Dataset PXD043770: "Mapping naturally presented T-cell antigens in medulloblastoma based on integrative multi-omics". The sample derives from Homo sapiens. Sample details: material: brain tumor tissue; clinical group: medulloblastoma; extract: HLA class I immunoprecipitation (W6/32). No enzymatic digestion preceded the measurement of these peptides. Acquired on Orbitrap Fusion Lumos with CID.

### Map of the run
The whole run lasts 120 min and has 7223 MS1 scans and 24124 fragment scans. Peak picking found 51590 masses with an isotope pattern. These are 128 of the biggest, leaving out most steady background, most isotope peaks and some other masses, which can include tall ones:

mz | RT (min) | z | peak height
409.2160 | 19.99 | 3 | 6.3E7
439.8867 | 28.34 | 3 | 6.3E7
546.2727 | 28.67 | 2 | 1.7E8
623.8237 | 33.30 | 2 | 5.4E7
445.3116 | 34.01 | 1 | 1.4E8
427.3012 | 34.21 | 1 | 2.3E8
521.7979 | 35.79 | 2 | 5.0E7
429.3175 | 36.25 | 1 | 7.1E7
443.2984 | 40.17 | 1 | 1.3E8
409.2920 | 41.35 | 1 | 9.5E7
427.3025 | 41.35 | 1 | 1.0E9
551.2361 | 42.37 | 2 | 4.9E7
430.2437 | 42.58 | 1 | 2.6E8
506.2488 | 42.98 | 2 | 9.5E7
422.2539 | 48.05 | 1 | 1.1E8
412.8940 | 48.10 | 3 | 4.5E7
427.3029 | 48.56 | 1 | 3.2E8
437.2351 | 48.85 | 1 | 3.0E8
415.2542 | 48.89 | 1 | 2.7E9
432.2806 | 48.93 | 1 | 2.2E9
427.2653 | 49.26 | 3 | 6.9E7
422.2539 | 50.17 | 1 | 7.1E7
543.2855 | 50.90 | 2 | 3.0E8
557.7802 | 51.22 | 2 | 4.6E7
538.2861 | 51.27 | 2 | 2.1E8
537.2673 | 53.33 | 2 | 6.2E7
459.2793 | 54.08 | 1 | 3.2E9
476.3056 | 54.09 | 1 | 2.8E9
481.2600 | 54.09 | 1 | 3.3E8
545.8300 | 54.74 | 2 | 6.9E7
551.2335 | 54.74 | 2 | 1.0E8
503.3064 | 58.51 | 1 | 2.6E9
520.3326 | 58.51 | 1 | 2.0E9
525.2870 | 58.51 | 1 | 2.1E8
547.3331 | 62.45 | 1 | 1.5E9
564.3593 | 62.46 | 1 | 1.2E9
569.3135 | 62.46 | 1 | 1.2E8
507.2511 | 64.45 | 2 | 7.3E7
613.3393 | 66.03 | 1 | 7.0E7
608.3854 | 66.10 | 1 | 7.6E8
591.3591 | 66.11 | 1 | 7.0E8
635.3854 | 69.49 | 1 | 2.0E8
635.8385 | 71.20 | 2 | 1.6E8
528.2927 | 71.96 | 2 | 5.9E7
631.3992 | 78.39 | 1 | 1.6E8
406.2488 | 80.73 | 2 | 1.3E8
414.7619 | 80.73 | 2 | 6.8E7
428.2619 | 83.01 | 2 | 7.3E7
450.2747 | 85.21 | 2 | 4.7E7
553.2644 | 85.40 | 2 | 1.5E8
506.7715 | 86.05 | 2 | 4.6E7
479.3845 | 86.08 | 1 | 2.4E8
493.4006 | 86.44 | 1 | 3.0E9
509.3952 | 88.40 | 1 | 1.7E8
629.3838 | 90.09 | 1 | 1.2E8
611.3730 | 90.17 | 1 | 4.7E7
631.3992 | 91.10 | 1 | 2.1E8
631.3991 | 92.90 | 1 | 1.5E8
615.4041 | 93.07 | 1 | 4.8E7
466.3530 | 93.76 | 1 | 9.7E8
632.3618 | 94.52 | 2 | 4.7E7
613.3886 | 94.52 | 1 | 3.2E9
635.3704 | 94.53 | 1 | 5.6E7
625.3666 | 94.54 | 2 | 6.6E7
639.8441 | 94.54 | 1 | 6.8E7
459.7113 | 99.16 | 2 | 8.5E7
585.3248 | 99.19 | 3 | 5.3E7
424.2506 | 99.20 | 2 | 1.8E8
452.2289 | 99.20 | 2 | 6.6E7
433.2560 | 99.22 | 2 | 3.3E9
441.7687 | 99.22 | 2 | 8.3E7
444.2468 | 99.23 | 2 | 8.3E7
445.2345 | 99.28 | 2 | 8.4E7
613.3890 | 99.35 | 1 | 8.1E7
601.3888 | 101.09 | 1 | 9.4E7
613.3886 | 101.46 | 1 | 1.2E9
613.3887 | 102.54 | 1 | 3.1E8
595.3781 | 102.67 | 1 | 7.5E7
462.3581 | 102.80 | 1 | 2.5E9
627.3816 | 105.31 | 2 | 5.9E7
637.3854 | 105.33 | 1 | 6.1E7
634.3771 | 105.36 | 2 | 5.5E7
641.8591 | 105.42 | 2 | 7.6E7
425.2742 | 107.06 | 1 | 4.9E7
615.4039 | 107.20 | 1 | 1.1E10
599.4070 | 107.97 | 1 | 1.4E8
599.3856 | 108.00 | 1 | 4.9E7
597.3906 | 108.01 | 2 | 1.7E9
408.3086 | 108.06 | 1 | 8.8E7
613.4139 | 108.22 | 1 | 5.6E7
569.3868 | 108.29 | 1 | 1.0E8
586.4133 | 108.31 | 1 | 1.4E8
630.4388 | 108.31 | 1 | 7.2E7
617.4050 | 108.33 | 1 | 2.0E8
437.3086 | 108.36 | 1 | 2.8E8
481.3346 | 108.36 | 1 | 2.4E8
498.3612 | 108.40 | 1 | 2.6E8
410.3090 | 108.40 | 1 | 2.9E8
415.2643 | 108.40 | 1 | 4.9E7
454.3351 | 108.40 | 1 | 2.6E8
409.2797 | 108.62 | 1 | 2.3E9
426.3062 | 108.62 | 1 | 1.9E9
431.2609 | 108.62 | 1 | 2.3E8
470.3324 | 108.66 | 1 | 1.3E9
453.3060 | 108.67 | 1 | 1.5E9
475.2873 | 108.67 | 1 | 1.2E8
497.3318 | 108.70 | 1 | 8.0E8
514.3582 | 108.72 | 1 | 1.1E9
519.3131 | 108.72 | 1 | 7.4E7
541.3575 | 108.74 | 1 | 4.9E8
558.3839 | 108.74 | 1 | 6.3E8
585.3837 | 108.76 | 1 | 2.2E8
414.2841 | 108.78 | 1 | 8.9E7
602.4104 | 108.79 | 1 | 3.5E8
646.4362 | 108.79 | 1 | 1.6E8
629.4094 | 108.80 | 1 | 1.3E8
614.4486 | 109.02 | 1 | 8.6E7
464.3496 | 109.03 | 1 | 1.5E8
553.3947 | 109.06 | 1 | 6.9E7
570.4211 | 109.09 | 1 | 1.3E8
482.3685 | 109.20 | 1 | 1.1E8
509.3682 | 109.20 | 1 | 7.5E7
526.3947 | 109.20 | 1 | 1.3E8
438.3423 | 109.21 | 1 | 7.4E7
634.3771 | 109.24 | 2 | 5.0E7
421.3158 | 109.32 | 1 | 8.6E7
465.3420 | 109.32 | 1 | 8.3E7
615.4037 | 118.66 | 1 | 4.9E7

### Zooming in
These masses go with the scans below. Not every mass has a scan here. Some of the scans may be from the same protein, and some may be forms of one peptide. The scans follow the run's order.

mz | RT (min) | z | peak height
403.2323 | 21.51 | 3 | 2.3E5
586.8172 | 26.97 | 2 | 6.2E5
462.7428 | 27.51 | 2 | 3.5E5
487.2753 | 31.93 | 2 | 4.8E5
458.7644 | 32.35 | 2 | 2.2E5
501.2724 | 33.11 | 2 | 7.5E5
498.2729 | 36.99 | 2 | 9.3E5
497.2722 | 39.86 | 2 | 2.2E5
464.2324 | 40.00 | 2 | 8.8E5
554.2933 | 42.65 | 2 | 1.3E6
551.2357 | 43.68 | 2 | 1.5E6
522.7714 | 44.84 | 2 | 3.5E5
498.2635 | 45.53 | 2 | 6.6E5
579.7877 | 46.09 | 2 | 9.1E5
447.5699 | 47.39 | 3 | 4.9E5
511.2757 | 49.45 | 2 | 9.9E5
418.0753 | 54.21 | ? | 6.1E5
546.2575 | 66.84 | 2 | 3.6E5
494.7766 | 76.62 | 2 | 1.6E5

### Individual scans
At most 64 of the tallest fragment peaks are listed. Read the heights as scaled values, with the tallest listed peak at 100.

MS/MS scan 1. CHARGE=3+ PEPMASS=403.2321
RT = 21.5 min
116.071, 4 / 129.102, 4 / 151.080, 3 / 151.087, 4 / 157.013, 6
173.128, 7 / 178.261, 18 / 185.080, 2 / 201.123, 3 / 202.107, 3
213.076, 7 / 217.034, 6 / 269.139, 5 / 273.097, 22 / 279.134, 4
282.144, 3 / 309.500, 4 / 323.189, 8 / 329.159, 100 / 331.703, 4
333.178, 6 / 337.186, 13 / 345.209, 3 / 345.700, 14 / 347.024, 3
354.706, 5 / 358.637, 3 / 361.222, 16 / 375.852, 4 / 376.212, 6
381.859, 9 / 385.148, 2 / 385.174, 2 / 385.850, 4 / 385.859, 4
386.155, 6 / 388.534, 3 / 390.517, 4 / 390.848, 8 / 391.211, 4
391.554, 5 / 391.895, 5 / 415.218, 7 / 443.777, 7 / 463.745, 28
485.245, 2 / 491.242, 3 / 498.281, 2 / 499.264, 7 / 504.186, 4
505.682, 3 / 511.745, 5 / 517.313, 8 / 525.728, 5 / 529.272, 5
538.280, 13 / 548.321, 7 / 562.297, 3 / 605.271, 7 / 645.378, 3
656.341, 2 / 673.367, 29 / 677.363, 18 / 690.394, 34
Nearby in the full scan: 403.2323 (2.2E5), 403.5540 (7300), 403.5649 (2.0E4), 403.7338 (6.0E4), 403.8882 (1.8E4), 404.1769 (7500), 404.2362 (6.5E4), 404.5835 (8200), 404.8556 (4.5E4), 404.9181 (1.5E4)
Marked peaks: none made
Matches: no peptide assigned

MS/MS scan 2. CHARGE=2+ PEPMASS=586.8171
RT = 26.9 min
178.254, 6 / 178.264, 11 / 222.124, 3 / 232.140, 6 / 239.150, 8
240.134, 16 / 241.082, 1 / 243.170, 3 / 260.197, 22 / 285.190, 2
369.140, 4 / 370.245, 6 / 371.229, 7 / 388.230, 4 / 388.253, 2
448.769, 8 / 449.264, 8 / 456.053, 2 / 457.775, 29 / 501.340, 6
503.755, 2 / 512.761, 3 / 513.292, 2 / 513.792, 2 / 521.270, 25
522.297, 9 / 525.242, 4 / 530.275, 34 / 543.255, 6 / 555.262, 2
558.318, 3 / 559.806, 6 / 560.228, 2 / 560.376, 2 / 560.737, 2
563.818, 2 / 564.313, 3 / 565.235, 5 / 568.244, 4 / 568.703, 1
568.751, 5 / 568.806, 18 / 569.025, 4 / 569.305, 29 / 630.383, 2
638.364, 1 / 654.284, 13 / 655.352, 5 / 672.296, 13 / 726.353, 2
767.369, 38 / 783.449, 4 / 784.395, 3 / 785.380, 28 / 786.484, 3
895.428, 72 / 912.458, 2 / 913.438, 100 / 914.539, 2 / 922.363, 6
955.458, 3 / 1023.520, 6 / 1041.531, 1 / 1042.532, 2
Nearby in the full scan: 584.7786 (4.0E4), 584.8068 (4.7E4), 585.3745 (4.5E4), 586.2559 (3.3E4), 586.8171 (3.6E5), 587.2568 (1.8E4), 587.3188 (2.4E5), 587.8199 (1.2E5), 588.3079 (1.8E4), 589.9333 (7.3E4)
Marked peaks: 260.20 y2+ | 388.25 y3+ | 501.34 y4+ | 630.38 y5+ | 786.48 y6+ | 914.54 y7+ | 457.78 y7++ | 522.30 y8++ | 543.26 b4+ | 672.30 b5+ | 785.38 b6+ | 913.44 b7+ | 1041.53 b8+ | 521.27 b8++ | 243.17 y2-NH3+ | 370.25 y3-H2O+ | 371.23 y3-NH3+ | 448.77 y7-H2O++ | 449.26 y7-NH3++ | 513.29 y8-H2O++ | 241.08 b2-H2O+ | 369.14 b3-H2O+ | 525.24 b4-H2O+ | 654.28 b5-H2O+ | 767.37 b6-H2O+ | 895.43 b7-H2O+ | 1023.52 b8-H2O+ | 512.76 b8-NH3++ | 513.79 y8-H2O++ 13C | 1042.53 b8+ 13C
Matches:
1. EEQRELQKL - very high

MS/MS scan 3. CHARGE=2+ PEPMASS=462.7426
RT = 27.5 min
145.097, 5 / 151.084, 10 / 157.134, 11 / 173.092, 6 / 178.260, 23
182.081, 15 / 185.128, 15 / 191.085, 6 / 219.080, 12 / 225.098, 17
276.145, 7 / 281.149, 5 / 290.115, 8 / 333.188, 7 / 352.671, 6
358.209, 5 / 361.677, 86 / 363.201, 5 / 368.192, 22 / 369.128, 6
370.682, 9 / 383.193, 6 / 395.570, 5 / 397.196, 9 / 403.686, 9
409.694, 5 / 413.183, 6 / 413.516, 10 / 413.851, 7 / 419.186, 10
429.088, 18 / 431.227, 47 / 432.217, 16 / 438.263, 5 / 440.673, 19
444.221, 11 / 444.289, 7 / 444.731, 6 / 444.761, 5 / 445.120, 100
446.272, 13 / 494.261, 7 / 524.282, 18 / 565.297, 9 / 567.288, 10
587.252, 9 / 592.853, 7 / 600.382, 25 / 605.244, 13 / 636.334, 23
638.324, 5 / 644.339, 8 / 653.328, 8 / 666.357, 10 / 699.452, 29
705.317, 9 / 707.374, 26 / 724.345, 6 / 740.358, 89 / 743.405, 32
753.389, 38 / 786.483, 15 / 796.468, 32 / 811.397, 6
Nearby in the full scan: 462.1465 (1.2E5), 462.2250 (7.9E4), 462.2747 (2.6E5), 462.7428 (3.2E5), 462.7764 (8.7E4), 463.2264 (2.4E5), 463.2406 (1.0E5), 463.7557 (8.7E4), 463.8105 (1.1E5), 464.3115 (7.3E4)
Marked peaks: 182.08 y1+ | 281.15 y2+ | 524.28 y4+ | 653.33 y5+ | 740.36 y6+ | 370.68 y6++ | 811.40 y7+ | 185.13 b2+ | 644.34 b6+ | 743.41 b7+ | 361.68 y6-H2O++ | 397.20 y7-H2O++ | 383.19 b4-H2O+ | 363.20 b7-H2O++ | 157.13 a2+
Matches:
1. LASESRVY - very high
Probable co-eluting peptide: HSVGVVIGR, charge 2, m/z 462.27; its peaks: 225.10 b2+ | 444.29 y4+ | 600.38 y6+ | 699.45 y7+ | 786.48 y8+

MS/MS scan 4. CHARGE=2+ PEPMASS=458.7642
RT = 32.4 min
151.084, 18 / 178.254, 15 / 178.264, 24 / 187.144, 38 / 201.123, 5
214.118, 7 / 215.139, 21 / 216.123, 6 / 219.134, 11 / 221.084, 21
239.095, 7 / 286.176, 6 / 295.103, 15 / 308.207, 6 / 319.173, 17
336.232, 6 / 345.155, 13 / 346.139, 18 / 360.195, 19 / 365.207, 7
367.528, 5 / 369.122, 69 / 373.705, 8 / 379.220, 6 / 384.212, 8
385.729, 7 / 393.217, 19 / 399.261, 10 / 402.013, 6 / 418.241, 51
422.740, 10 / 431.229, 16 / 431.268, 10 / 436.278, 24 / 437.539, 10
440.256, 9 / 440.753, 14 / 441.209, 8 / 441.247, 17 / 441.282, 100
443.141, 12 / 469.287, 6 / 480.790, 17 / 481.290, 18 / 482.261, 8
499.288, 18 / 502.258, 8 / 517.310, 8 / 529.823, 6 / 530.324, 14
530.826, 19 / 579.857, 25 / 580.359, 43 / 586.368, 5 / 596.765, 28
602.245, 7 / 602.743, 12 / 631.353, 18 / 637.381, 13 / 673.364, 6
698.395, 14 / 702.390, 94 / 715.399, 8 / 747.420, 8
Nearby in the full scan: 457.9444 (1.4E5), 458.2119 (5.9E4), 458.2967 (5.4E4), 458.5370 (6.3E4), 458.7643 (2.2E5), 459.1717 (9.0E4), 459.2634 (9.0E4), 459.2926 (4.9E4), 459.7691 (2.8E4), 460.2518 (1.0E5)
Marked peaks: 418.24 y4+ | 517.31 y5+ | 702.39 y7+ | 215.14 b2+ | 499.29 b5+ | 393.22 y8-H2O++ | 482.26 b5-NH3+ | 187.14 a2+
Matches:
1. LTNAVATAR - moderate
2. LTANVATAR - very low
These differ by one swap of neighbours.

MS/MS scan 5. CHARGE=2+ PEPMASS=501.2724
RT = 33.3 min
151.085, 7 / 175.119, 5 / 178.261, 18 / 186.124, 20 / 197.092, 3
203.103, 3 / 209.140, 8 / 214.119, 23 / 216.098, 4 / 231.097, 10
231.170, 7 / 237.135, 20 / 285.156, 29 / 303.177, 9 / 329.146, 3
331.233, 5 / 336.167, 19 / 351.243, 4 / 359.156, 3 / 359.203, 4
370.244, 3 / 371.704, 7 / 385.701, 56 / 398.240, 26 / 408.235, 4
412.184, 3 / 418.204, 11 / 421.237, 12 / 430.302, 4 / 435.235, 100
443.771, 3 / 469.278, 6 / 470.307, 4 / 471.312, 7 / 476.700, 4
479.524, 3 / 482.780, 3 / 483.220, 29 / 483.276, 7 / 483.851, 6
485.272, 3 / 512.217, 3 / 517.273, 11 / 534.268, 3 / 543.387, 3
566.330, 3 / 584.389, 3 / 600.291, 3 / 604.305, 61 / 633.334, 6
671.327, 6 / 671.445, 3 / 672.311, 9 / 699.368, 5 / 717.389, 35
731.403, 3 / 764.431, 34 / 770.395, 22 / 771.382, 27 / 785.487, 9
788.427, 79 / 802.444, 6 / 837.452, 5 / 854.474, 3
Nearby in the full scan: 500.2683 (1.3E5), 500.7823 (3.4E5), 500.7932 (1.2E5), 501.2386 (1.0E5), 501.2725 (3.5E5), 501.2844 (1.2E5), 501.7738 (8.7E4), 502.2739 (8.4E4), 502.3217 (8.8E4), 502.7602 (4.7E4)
Marked peaks: 175.12 y1+ | 303.18 y2+ | 418.20 y3+ | 517.27 y4+ | 604.31 y5+ | 717.39 y6+ | 788.43 y7+ | 214.12 b2+ | 285.16 b3+ | 398.24 b4+ | 485.27 b5+ | 699.37 b7+ | 197.09 b2-NH3+ | 566.33 b6-H2O+ | 186.12 a2+ | 370.24 a4+
Matches:
1. NVAISVDQR - very high

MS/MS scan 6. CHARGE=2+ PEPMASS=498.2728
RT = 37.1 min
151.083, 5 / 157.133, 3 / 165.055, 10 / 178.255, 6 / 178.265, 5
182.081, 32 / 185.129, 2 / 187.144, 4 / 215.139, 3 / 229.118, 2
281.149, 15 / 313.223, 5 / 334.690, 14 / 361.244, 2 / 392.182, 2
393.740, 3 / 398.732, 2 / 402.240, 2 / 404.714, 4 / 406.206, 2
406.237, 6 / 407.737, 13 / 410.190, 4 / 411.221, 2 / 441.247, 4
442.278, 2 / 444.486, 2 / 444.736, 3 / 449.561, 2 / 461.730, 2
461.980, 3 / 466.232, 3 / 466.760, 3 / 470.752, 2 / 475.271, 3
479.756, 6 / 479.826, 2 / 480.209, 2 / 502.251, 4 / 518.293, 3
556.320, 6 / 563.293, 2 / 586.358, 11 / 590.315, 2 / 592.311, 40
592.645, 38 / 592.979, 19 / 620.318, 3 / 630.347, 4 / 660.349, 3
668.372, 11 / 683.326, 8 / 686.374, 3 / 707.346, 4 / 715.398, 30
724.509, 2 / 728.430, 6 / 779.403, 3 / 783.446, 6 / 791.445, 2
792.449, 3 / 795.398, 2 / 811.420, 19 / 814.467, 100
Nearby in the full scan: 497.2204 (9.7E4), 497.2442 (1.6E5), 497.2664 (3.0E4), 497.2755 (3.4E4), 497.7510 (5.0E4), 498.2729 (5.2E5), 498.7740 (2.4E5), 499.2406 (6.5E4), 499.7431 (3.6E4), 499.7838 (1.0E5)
Marked peaks: 182.08 y1+ | 281.15 y2+ | 410.19 y3+ | 683.33 y6+ | 811.42 y7+ | 185.13 b2+ | 313.22 b3+ | 586.36 b6+ | 715.40 b7+ | 814.47 b8+ | 407.74 b8++ | 392.18 y3-H2O+ | 398.73 b8-H2O++ | 157.13 a2+ | 229.12 VE internal
Matches:
1. ALKSSVEVY - very high

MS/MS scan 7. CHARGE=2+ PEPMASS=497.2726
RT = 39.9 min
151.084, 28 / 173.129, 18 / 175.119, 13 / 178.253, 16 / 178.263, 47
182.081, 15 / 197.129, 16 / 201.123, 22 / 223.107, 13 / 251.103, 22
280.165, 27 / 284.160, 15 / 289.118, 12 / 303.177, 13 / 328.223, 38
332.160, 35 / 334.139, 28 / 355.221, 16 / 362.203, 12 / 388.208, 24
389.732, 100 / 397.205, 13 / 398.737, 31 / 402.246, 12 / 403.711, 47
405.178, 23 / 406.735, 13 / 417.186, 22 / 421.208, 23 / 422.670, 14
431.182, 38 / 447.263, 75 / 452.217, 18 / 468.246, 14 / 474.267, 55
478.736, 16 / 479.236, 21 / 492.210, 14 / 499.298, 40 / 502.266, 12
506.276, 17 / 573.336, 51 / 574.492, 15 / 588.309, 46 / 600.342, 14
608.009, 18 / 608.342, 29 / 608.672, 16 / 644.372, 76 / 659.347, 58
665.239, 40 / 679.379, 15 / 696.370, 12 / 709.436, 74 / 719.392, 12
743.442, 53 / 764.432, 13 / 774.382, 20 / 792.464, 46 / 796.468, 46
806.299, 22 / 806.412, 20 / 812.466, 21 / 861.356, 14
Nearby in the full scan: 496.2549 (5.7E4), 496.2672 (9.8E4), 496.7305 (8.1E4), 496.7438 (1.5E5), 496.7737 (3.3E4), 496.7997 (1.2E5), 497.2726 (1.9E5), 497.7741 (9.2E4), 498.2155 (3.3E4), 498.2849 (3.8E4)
Marked peaks: 175.12 y1+ | 474.27 y4+ | 573.34 y5+ | 644.37 y6+ | 743.44 y7+ | 251.10 b2+ | 421.21 b4+ | 812.47 y8-H2O+ | 406.74 y8-H2O++ | 332.16 b3-H2O+ | 502.27 b5-H2O+ | 223.11 a2+
Matches:
1. YSVAVEAVR - very high
Probable co-eluting peptide: DAFADAVQR, charge 2, m/z 496.74; its peaks: 303.18 y2+ | 334.14 b3+ | 402.25 y3+ | 405.18 b4+ | 588.31 y5+ | 659.35 y6+ | 806.41 y7+

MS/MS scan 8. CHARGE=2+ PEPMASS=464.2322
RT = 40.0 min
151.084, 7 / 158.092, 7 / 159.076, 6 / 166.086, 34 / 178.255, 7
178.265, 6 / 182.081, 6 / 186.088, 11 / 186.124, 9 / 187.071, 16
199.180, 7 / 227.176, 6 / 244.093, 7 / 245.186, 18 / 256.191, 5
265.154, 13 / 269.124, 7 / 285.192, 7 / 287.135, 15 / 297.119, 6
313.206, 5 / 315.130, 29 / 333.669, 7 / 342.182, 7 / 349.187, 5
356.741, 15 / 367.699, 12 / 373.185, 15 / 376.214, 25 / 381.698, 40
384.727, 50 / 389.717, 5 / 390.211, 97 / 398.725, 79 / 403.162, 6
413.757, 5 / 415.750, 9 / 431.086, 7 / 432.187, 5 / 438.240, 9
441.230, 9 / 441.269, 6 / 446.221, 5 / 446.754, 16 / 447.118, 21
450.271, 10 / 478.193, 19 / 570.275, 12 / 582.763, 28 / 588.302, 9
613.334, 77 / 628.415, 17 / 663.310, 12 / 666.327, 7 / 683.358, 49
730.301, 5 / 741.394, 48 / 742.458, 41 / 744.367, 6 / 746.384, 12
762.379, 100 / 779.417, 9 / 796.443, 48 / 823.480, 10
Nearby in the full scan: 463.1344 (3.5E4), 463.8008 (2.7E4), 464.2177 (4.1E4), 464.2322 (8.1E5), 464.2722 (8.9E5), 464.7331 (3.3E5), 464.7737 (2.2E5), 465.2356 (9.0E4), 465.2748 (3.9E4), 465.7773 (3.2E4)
Marked peaks: 166.09 y1+ | 265.15 y2+ | 450.27 y4+ | 613.33 y5+ | 741.39 y7+ | 187.07 b2+ | 244.09 b3+ | 315.13 b4+ | 478.19 b5+ | 663.31 b7+ | 762.38 b8+ | 297.12 b4-H2O+ | 744.37 b8-H2O+ | 159.08 a2+ | 287.14 a4+ | 285.19 GKV internal | 349.19 YGK internal
Matches:
1. GEGAYGKVF - very high

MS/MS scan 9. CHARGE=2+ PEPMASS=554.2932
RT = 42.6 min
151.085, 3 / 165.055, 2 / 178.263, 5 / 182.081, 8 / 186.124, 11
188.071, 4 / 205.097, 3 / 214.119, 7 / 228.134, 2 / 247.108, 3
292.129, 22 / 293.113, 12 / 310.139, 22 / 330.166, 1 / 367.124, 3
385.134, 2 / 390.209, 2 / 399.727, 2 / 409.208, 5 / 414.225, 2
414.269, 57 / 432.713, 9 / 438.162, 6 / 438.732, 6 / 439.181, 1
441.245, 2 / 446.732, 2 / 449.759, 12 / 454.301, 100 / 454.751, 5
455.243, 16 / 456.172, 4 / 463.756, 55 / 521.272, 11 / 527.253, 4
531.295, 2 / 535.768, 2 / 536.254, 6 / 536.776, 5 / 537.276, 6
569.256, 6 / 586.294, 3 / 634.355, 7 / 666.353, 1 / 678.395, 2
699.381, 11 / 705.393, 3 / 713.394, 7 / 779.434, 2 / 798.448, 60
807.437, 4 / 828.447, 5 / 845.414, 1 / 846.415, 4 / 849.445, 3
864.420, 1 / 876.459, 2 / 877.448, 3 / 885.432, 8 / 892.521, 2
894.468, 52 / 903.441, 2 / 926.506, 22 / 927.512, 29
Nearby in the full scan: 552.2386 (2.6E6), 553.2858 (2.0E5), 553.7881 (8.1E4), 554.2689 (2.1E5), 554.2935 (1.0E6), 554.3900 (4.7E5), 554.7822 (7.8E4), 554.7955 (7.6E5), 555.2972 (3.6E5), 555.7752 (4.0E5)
Marked peaks: 182.08 y1+ | 310.14 y2+ | 409.21 y3+ | 678.40 y5+ | 807.44 y6+ | 894.47 y7+ | 214.12 b2+ | 586.29 b5+ | 699.38 b6+ | 798.45 b7+ | 399.73 b7++ | 926.51 b8+ | 463.76 b8++ | 293.11 y2-NH3+ | 876.46 y7-H2O+ | 877.45 y7-NH3+ | 438.73 y7-H2O++ | 454.75 b8-H2O++ | 455.24 b8-NH3++ | 186.12 a2+ | 228.13 VQ internal
Matches:
1. NVSERLVQY - very high
Probable co-eluting peptide: EEGSALKTSW, charge 2, m/z 554.27; its peaks: 205.10 y1+ | 292.13 y2+ | 521.27 y4+ | 634.36 y5+ | 705.39 y6+ | 849.45 y8+ | 903.44 b9+

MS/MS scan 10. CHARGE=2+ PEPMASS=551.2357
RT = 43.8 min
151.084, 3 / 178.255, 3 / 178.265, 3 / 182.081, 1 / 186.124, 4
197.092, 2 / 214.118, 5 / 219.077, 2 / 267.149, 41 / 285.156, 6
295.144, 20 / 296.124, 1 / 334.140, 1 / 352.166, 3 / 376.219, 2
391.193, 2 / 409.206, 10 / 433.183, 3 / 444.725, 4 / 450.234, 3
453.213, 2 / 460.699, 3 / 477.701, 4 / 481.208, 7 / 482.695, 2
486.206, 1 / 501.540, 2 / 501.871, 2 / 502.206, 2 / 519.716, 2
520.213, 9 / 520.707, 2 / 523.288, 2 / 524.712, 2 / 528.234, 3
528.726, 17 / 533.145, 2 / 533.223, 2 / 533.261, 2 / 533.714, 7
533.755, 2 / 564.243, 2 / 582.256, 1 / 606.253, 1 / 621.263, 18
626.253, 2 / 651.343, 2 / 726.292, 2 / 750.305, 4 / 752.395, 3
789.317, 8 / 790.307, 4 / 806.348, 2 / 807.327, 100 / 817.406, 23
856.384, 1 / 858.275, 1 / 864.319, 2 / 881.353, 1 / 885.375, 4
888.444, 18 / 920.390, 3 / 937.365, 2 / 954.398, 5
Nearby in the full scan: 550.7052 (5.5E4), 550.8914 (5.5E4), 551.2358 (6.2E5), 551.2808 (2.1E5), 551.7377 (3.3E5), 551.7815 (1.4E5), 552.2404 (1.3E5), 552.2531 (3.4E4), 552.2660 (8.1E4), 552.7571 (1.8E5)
Marked peaks: 182.08 y1+ | 296.12 y2+ | 433.18 y3+ | 520.21 y4+ | 621.26 y5+ | 750.31 y6+ | 807.33 y7+ | 954.40 y8+ | 477.70 y8++ | 295.14 b2+ | 352.17 b3+ | 481.21 b4+ | 582.26 b5+ | 806.35 b7+ | 920.39 b8+ | 460.70 b8++ | 502.21 y4-H2O+ | 789.32 y7-H2O+ | 790.31 y7-NH3+ | 937.37 y8-NH3+ | 564.24 b5-H2O+ | 267.15 a2+ | 453.21 a4+ | 334.14 FGE internal
Matches:
1. FFGETSHNY - very high

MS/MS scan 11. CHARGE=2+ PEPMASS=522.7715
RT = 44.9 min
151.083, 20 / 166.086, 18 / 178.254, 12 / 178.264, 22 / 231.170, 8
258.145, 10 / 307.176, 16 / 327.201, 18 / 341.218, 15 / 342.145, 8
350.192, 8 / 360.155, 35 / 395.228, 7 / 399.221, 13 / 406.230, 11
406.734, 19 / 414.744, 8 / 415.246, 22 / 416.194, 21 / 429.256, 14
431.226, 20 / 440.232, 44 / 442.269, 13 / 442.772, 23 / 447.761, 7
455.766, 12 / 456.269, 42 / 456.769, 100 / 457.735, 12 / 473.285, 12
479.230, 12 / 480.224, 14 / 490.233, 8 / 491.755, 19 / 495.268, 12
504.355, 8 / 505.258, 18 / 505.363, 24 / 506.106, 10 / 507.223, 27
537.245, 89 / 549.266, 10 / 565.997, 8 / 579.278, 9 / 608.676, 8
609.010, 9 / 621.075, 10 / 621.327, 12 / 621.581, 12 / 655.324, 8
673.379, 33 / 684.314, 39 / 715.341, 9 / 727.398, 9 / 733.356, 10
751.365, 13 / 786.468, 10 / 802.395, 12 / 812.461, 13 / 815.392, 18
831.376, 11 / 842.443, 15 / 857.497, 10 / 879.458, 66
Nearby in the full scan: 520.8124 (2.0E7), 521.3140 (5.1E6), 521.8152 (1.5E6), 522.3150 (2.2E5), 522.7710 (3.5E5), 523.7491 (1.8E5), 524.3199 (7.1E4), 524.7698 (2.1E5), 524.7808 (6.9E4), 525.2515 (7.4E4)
Marked peaks: 166.09 y1+ | 395.23 y3+ | 842.44 y8+ | 579.28 b6+ | 751.37 b8+ | 879.46 b9+ | 440.23 b9++ | 490.23 b5-H2O+ | 733.36 b8-H2O+ | 431.23 b9-H2O++
Matches:
1. TTASFAATKF - very high

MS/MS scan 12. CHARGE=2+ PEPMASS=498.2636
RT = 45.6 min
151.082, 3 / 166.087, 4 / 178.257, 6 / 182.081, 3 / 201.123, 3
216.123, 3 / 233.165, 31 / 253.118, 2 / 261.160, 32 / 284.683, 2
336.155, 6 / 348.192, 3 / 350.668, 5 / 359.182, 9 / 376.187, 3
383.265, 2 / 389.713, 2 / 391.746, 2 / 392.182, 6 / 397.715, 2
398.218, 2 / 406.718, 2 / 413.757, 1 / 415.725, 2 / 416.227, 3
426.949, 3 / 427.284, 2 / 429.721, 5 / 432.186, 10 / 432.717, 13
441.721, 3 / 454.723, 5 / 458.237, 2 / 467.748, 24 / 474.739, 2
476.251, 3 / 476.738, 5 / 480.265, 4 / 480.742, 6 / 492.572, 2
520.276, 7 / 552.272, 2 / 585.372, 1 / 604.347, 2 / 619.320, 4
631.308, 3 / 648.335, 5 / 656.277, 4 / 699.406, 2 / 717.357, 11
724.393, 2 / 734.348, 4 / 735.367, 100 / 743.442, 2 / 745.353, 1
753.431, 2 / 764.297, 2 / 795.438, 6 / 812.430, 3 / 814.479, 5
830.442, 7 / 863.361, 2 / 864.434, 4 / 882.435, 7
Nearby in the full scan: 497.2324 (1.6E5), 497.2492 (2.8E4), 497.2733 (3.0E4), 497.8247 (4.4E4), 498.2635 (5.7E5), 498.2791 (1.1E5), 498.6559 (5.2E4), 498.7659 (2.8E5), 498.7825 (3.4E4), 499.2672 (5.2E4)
Marked peaks: 166.09 y1+ | 392.18 y3+ | 520.28 y4+ | 648.34 y5+ | 735.37 y6+ | 882.44 y7+ | 441.72 y7++ | 261.16 b2+ | 348.19 b3+ | 476.25 b4+ | 604.35 b5+ | 830.44 b7+ | 415.73 b7++ | 631.31 y5-NH3+ | 717.36 y6-H2O+ | 359.18 y6-H2O++ | 432.72 y7-H2O++ | 458.24 b4-H2O+ | 812.43 b7-H2O+ | 406.72 b7-H2O++ | 233.17 a2+
Matches:
1. IFSQKPEF - very high

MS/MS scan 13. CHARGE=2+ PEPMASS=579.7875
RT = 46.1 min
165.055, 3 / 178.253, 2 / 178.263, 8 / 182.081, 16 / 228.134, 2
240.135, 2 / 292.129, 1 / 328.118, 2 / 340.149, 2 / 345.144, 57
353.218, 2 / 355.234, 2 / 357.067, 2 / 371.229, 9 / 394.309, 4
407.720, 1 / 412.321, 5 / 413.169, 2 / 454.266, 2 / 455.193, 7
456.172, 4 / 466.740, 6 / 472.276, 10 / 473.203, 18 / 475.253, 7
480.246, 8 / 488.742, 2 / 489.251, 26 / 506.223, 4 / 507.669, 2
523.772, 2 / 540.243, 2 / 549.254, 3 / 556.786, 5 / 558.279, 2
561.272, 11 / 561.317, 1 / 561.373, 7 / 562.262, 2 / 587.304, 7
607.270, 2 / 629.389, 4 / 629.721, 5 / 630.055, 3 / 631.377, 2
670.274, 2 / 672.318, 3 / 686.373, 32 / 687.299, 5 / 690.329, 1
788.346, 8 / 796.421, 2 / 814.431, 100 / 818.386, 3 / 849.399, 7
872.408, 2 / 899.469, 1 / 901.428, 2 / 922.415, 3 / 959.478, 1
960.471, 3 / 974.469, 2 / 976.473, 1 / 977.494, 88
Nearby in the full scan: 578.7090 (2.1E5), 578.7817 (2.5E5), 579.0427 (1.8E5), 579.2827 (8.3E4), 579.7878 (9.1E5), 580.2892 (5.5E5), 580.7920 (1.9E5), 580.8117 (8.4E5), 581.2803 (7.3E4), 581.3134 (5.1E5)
Marked peaks: 182.08 y1+ | 345.14 y2+ | 473.20 y3+ | 687.30 y5+ | 788.35 y6+ | 901.43 y7+ | 371.23 b3+ | 472.28 b4+ | 587.30 b5+ | 686.37 b6+ | 814.43 b7+ | 407.72 b7++ | 977.49 b8+ | 489.25 b8++ | 455.19 y3-H2O+ | 456.17 y3-NH3+ | 670.27 y5-NH3+ | 240.14 b2-H2O+ | 353.22 b3-H2O+ | 454.27 b4-H2O+ | 796.42 b7-H2O+ | 959.48 b8-H2O+ | 960.47 b8-NH3+ | 480.25 b8-H2O++ | 228.13 VQ internal | 292.13 QY internal | 506.22 DVQY internal
Matches:
1. KELTDVQYY - very high

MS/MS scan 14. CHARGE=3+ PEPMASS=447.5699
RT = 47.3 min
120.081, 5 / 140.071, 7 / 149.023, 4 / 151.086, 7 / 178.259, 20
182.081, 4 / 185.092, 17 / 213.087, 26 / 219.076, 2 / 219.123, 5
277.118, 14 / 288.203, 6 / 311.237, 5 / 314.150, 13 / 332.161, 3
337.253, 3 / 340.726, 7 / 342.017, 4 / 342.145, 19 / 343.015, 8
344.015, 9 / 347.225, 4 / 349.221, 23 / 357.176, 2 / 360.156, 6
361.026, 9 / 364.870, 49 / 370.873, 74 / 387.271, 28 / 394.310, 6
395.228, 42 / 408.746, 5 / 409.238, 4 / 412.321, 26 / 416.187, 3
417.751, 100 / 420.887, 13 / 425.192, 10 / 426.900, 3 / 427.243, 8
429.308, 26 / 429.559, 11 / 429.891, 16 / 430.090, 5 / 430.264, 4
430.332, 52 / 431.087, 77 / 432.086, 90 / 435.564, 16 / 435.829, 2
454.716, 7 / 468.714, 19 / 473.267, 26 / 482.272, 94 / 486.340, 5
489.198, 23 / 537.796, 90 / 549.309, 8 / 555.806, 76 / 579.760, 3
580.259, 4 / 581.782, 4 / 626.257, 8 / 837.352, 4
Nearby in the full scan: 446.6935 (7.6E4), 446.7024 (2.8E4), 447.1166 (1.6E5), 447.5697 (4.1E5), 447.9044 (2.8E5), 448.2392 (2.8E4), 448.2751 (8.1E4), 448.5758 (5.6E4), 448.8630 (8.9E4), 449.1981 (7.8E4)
Marked peaks: 288.20 y2+ | 387.27 y3+ | 486.34 y4+ | 349.22 y6++ | 417.75 y7++ | 482.27 y8++ | 555.81 y9++ | 370.87 y9+++ | 409.24 y7-NH3++ | 473.27 y8-H2O++ | 213.09 b2-H2O+ | 360.16 b3-H2O+ | 489.20 b4-H2O+ | 626.26 b5-H2O+ | 837.35 b7-H2O+ | 468.71 b8-H2O++ | 120.08 immonium F
Matches:
1. ETFEHPNVVRL - very high

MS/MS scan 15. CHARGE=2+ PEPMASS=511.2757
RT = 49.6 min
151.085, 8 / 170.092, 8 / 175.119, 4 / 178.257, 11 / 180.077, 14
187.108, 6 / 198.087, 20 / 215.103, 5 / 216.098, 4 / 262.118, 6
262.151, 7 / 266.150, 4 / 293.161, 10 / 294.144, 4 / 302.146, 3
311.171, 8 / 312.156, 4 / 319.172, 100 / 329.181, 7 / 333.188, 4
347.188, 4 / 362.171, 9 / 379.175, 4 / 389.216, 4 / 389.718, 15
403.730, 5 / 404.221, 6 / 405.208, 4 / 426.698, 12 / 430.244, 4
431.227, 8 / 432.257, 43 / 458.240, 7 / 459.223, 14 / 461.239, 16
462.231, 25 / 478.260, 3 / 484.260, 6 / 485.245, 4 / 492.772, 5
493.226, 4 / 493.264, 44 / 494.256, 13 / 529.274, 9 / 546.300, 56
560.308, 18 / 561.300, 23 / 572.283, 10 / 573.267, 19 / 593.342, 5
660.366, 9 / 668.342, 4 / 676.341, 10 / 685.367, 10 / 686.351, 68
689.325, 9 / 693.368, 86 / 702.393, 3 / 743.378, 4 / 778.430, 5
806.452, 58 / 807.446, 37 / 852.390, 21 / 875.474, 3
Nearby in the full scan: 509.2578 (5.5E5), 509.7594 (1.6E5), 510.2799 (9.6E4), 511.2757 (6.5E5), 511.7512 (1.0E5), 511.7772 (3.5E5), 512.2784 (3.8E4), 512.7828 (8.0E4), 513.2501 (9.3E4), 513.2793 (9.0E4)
Marked peaks: 175.12 y1+ | 262.15 y2+ | 319.17 y3+ | 432.26 y4+ | 546.30 y5+ | 693.37 y6+ | 347.19 y6++ | 806.45 y7+ | 403.73 y7++ | 216.10 b2+ | 329.18 b3+ | 302.15 y3-NH3+ | 529.27 y5-NH3+ | 676.34 y6-NH3+ | 875.47 y8-H2O+ | 198.09 b2-H2O+ | 311.17 b3-H2O+ | 312.16 b3-NH3+ | 458.24 b4-H2O+ | 459.22 b4-NH3+ | 572.28 b5-H2O+ | 573.27 b5-NH3+ | 685.37 b6-H2O+ | 686.35 b6-NH3+ | 743.38 b7-NH3+ | 262.12 FN internal
Matches:
1. QSIFNIGSR - very high

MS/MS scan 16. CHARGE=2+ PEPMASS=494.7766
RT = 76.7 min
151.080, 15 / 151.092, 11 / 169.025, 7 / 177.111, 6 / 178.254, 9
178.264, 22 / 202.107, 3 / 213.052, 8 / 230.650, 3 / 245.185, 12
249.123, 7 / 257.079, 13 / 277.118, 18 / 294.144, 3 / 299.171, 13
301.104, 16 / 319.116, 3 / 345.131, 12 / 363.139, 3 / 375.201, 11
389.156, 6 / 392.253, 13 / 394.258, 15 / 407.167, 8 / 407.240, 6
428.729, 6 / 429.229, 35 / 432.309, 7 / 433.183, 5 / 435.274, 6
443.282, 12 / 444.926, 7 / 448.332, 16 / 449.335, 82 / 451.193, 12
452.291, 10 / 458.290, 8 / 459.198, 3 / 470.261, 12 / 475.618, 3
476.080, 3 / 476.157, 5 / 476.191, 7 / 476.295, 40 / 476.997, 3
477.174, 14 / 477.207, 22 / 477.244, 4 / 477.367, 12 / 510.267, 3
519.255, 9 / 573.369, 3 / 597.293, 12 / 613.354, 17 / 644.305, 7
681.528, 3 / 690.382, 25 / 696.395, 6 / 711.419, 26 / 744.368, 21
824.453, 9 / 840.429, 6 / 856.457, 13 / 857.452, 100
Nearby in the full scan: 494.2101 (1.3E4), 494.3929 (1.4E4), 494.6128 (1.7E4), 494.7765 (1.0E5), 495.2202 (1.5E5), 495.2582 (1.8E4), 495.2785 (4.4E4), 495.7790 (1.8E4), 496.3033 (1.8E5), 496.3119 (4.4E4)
Marked peaks: 245.19 y2+ | 392.25 y3+ | 690.38 y6+ | 299.17 b3+ | 510.27 b5+ | 597.29 b6+ | 744.37 b7+ | 857.45 b8+ | 840.43 b8-NH3+
Matches:
1. AINPNSFIL - high
2. QIGPNSFLI - very low
The evidence is split between these peptides.

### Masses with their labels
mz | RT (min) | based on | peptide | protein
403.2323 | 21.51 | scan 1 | unassigned | -
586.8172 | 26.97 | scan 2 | EEQRELQKL | TRIM22
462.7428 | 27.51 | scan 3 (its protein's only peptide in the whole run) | LASESRVY | PIGT (rests on one peptide)
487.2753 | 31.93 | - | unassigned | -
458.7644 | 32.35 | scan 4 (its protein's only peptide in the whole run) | LTNAVATAR (uncertain) | ADGRA3, if the peptide is right (rests on one peptide)
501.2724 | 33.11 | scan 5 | NVAISVDQR | TRIM22
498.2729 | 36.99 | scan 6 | ALKSSVEVY | MINK1 (or a close relative)
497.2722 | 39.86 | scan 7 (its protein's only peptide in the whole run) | YSVAVEAVR | STAG3L1 (or a close relative) (rests on one peptide)
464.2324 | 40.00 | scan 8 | GEGAYGKVF | CDK6
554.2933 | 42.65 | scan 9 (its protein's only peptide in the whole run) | NVSERLVQY | MAOA (rests on one peptide)
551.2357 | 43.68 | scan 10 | FFGETSHNY | MATR3
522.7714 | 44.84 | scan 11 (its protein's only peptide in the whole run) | TTASFAATKF | TOB2 (rests on one peptide)
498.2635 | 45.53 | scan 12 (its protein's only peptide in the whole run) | IFSQKPEF | RHOBTB3 (rests on one peptide)
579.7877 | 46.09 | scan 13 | KELTDVQYY | TRIM22
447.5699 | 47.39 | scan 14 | ETFEHPNVVRL | CDK6
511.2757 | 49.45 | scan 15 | QSIFNIGSR | MATR3
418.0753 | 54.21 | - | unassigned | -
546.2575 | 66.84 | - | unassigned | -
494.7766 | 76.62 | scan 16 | AINPNSFIL | OASL

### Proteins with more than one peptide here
- Scans 2, 5 and 13: 3 peptides of E3 ubiquitin-protein ligase TRIM22 (TRIM22, Q8IYM9). These scans cover residues 197-205, 291-299 and 313-321 of its 498 residues.
- Scans 8 and 14: 2 peptides of Cyclin-dependent kinase 6 (CDK6, Q00534). These scans cover residues 20-28 and 69-79 of its 326 residues.
- Scans 10 and 15: 2 peptides of Matrin-3 (MATR3, P43243). These scans cover residues 84-92 and 235-243 of its 847 residues.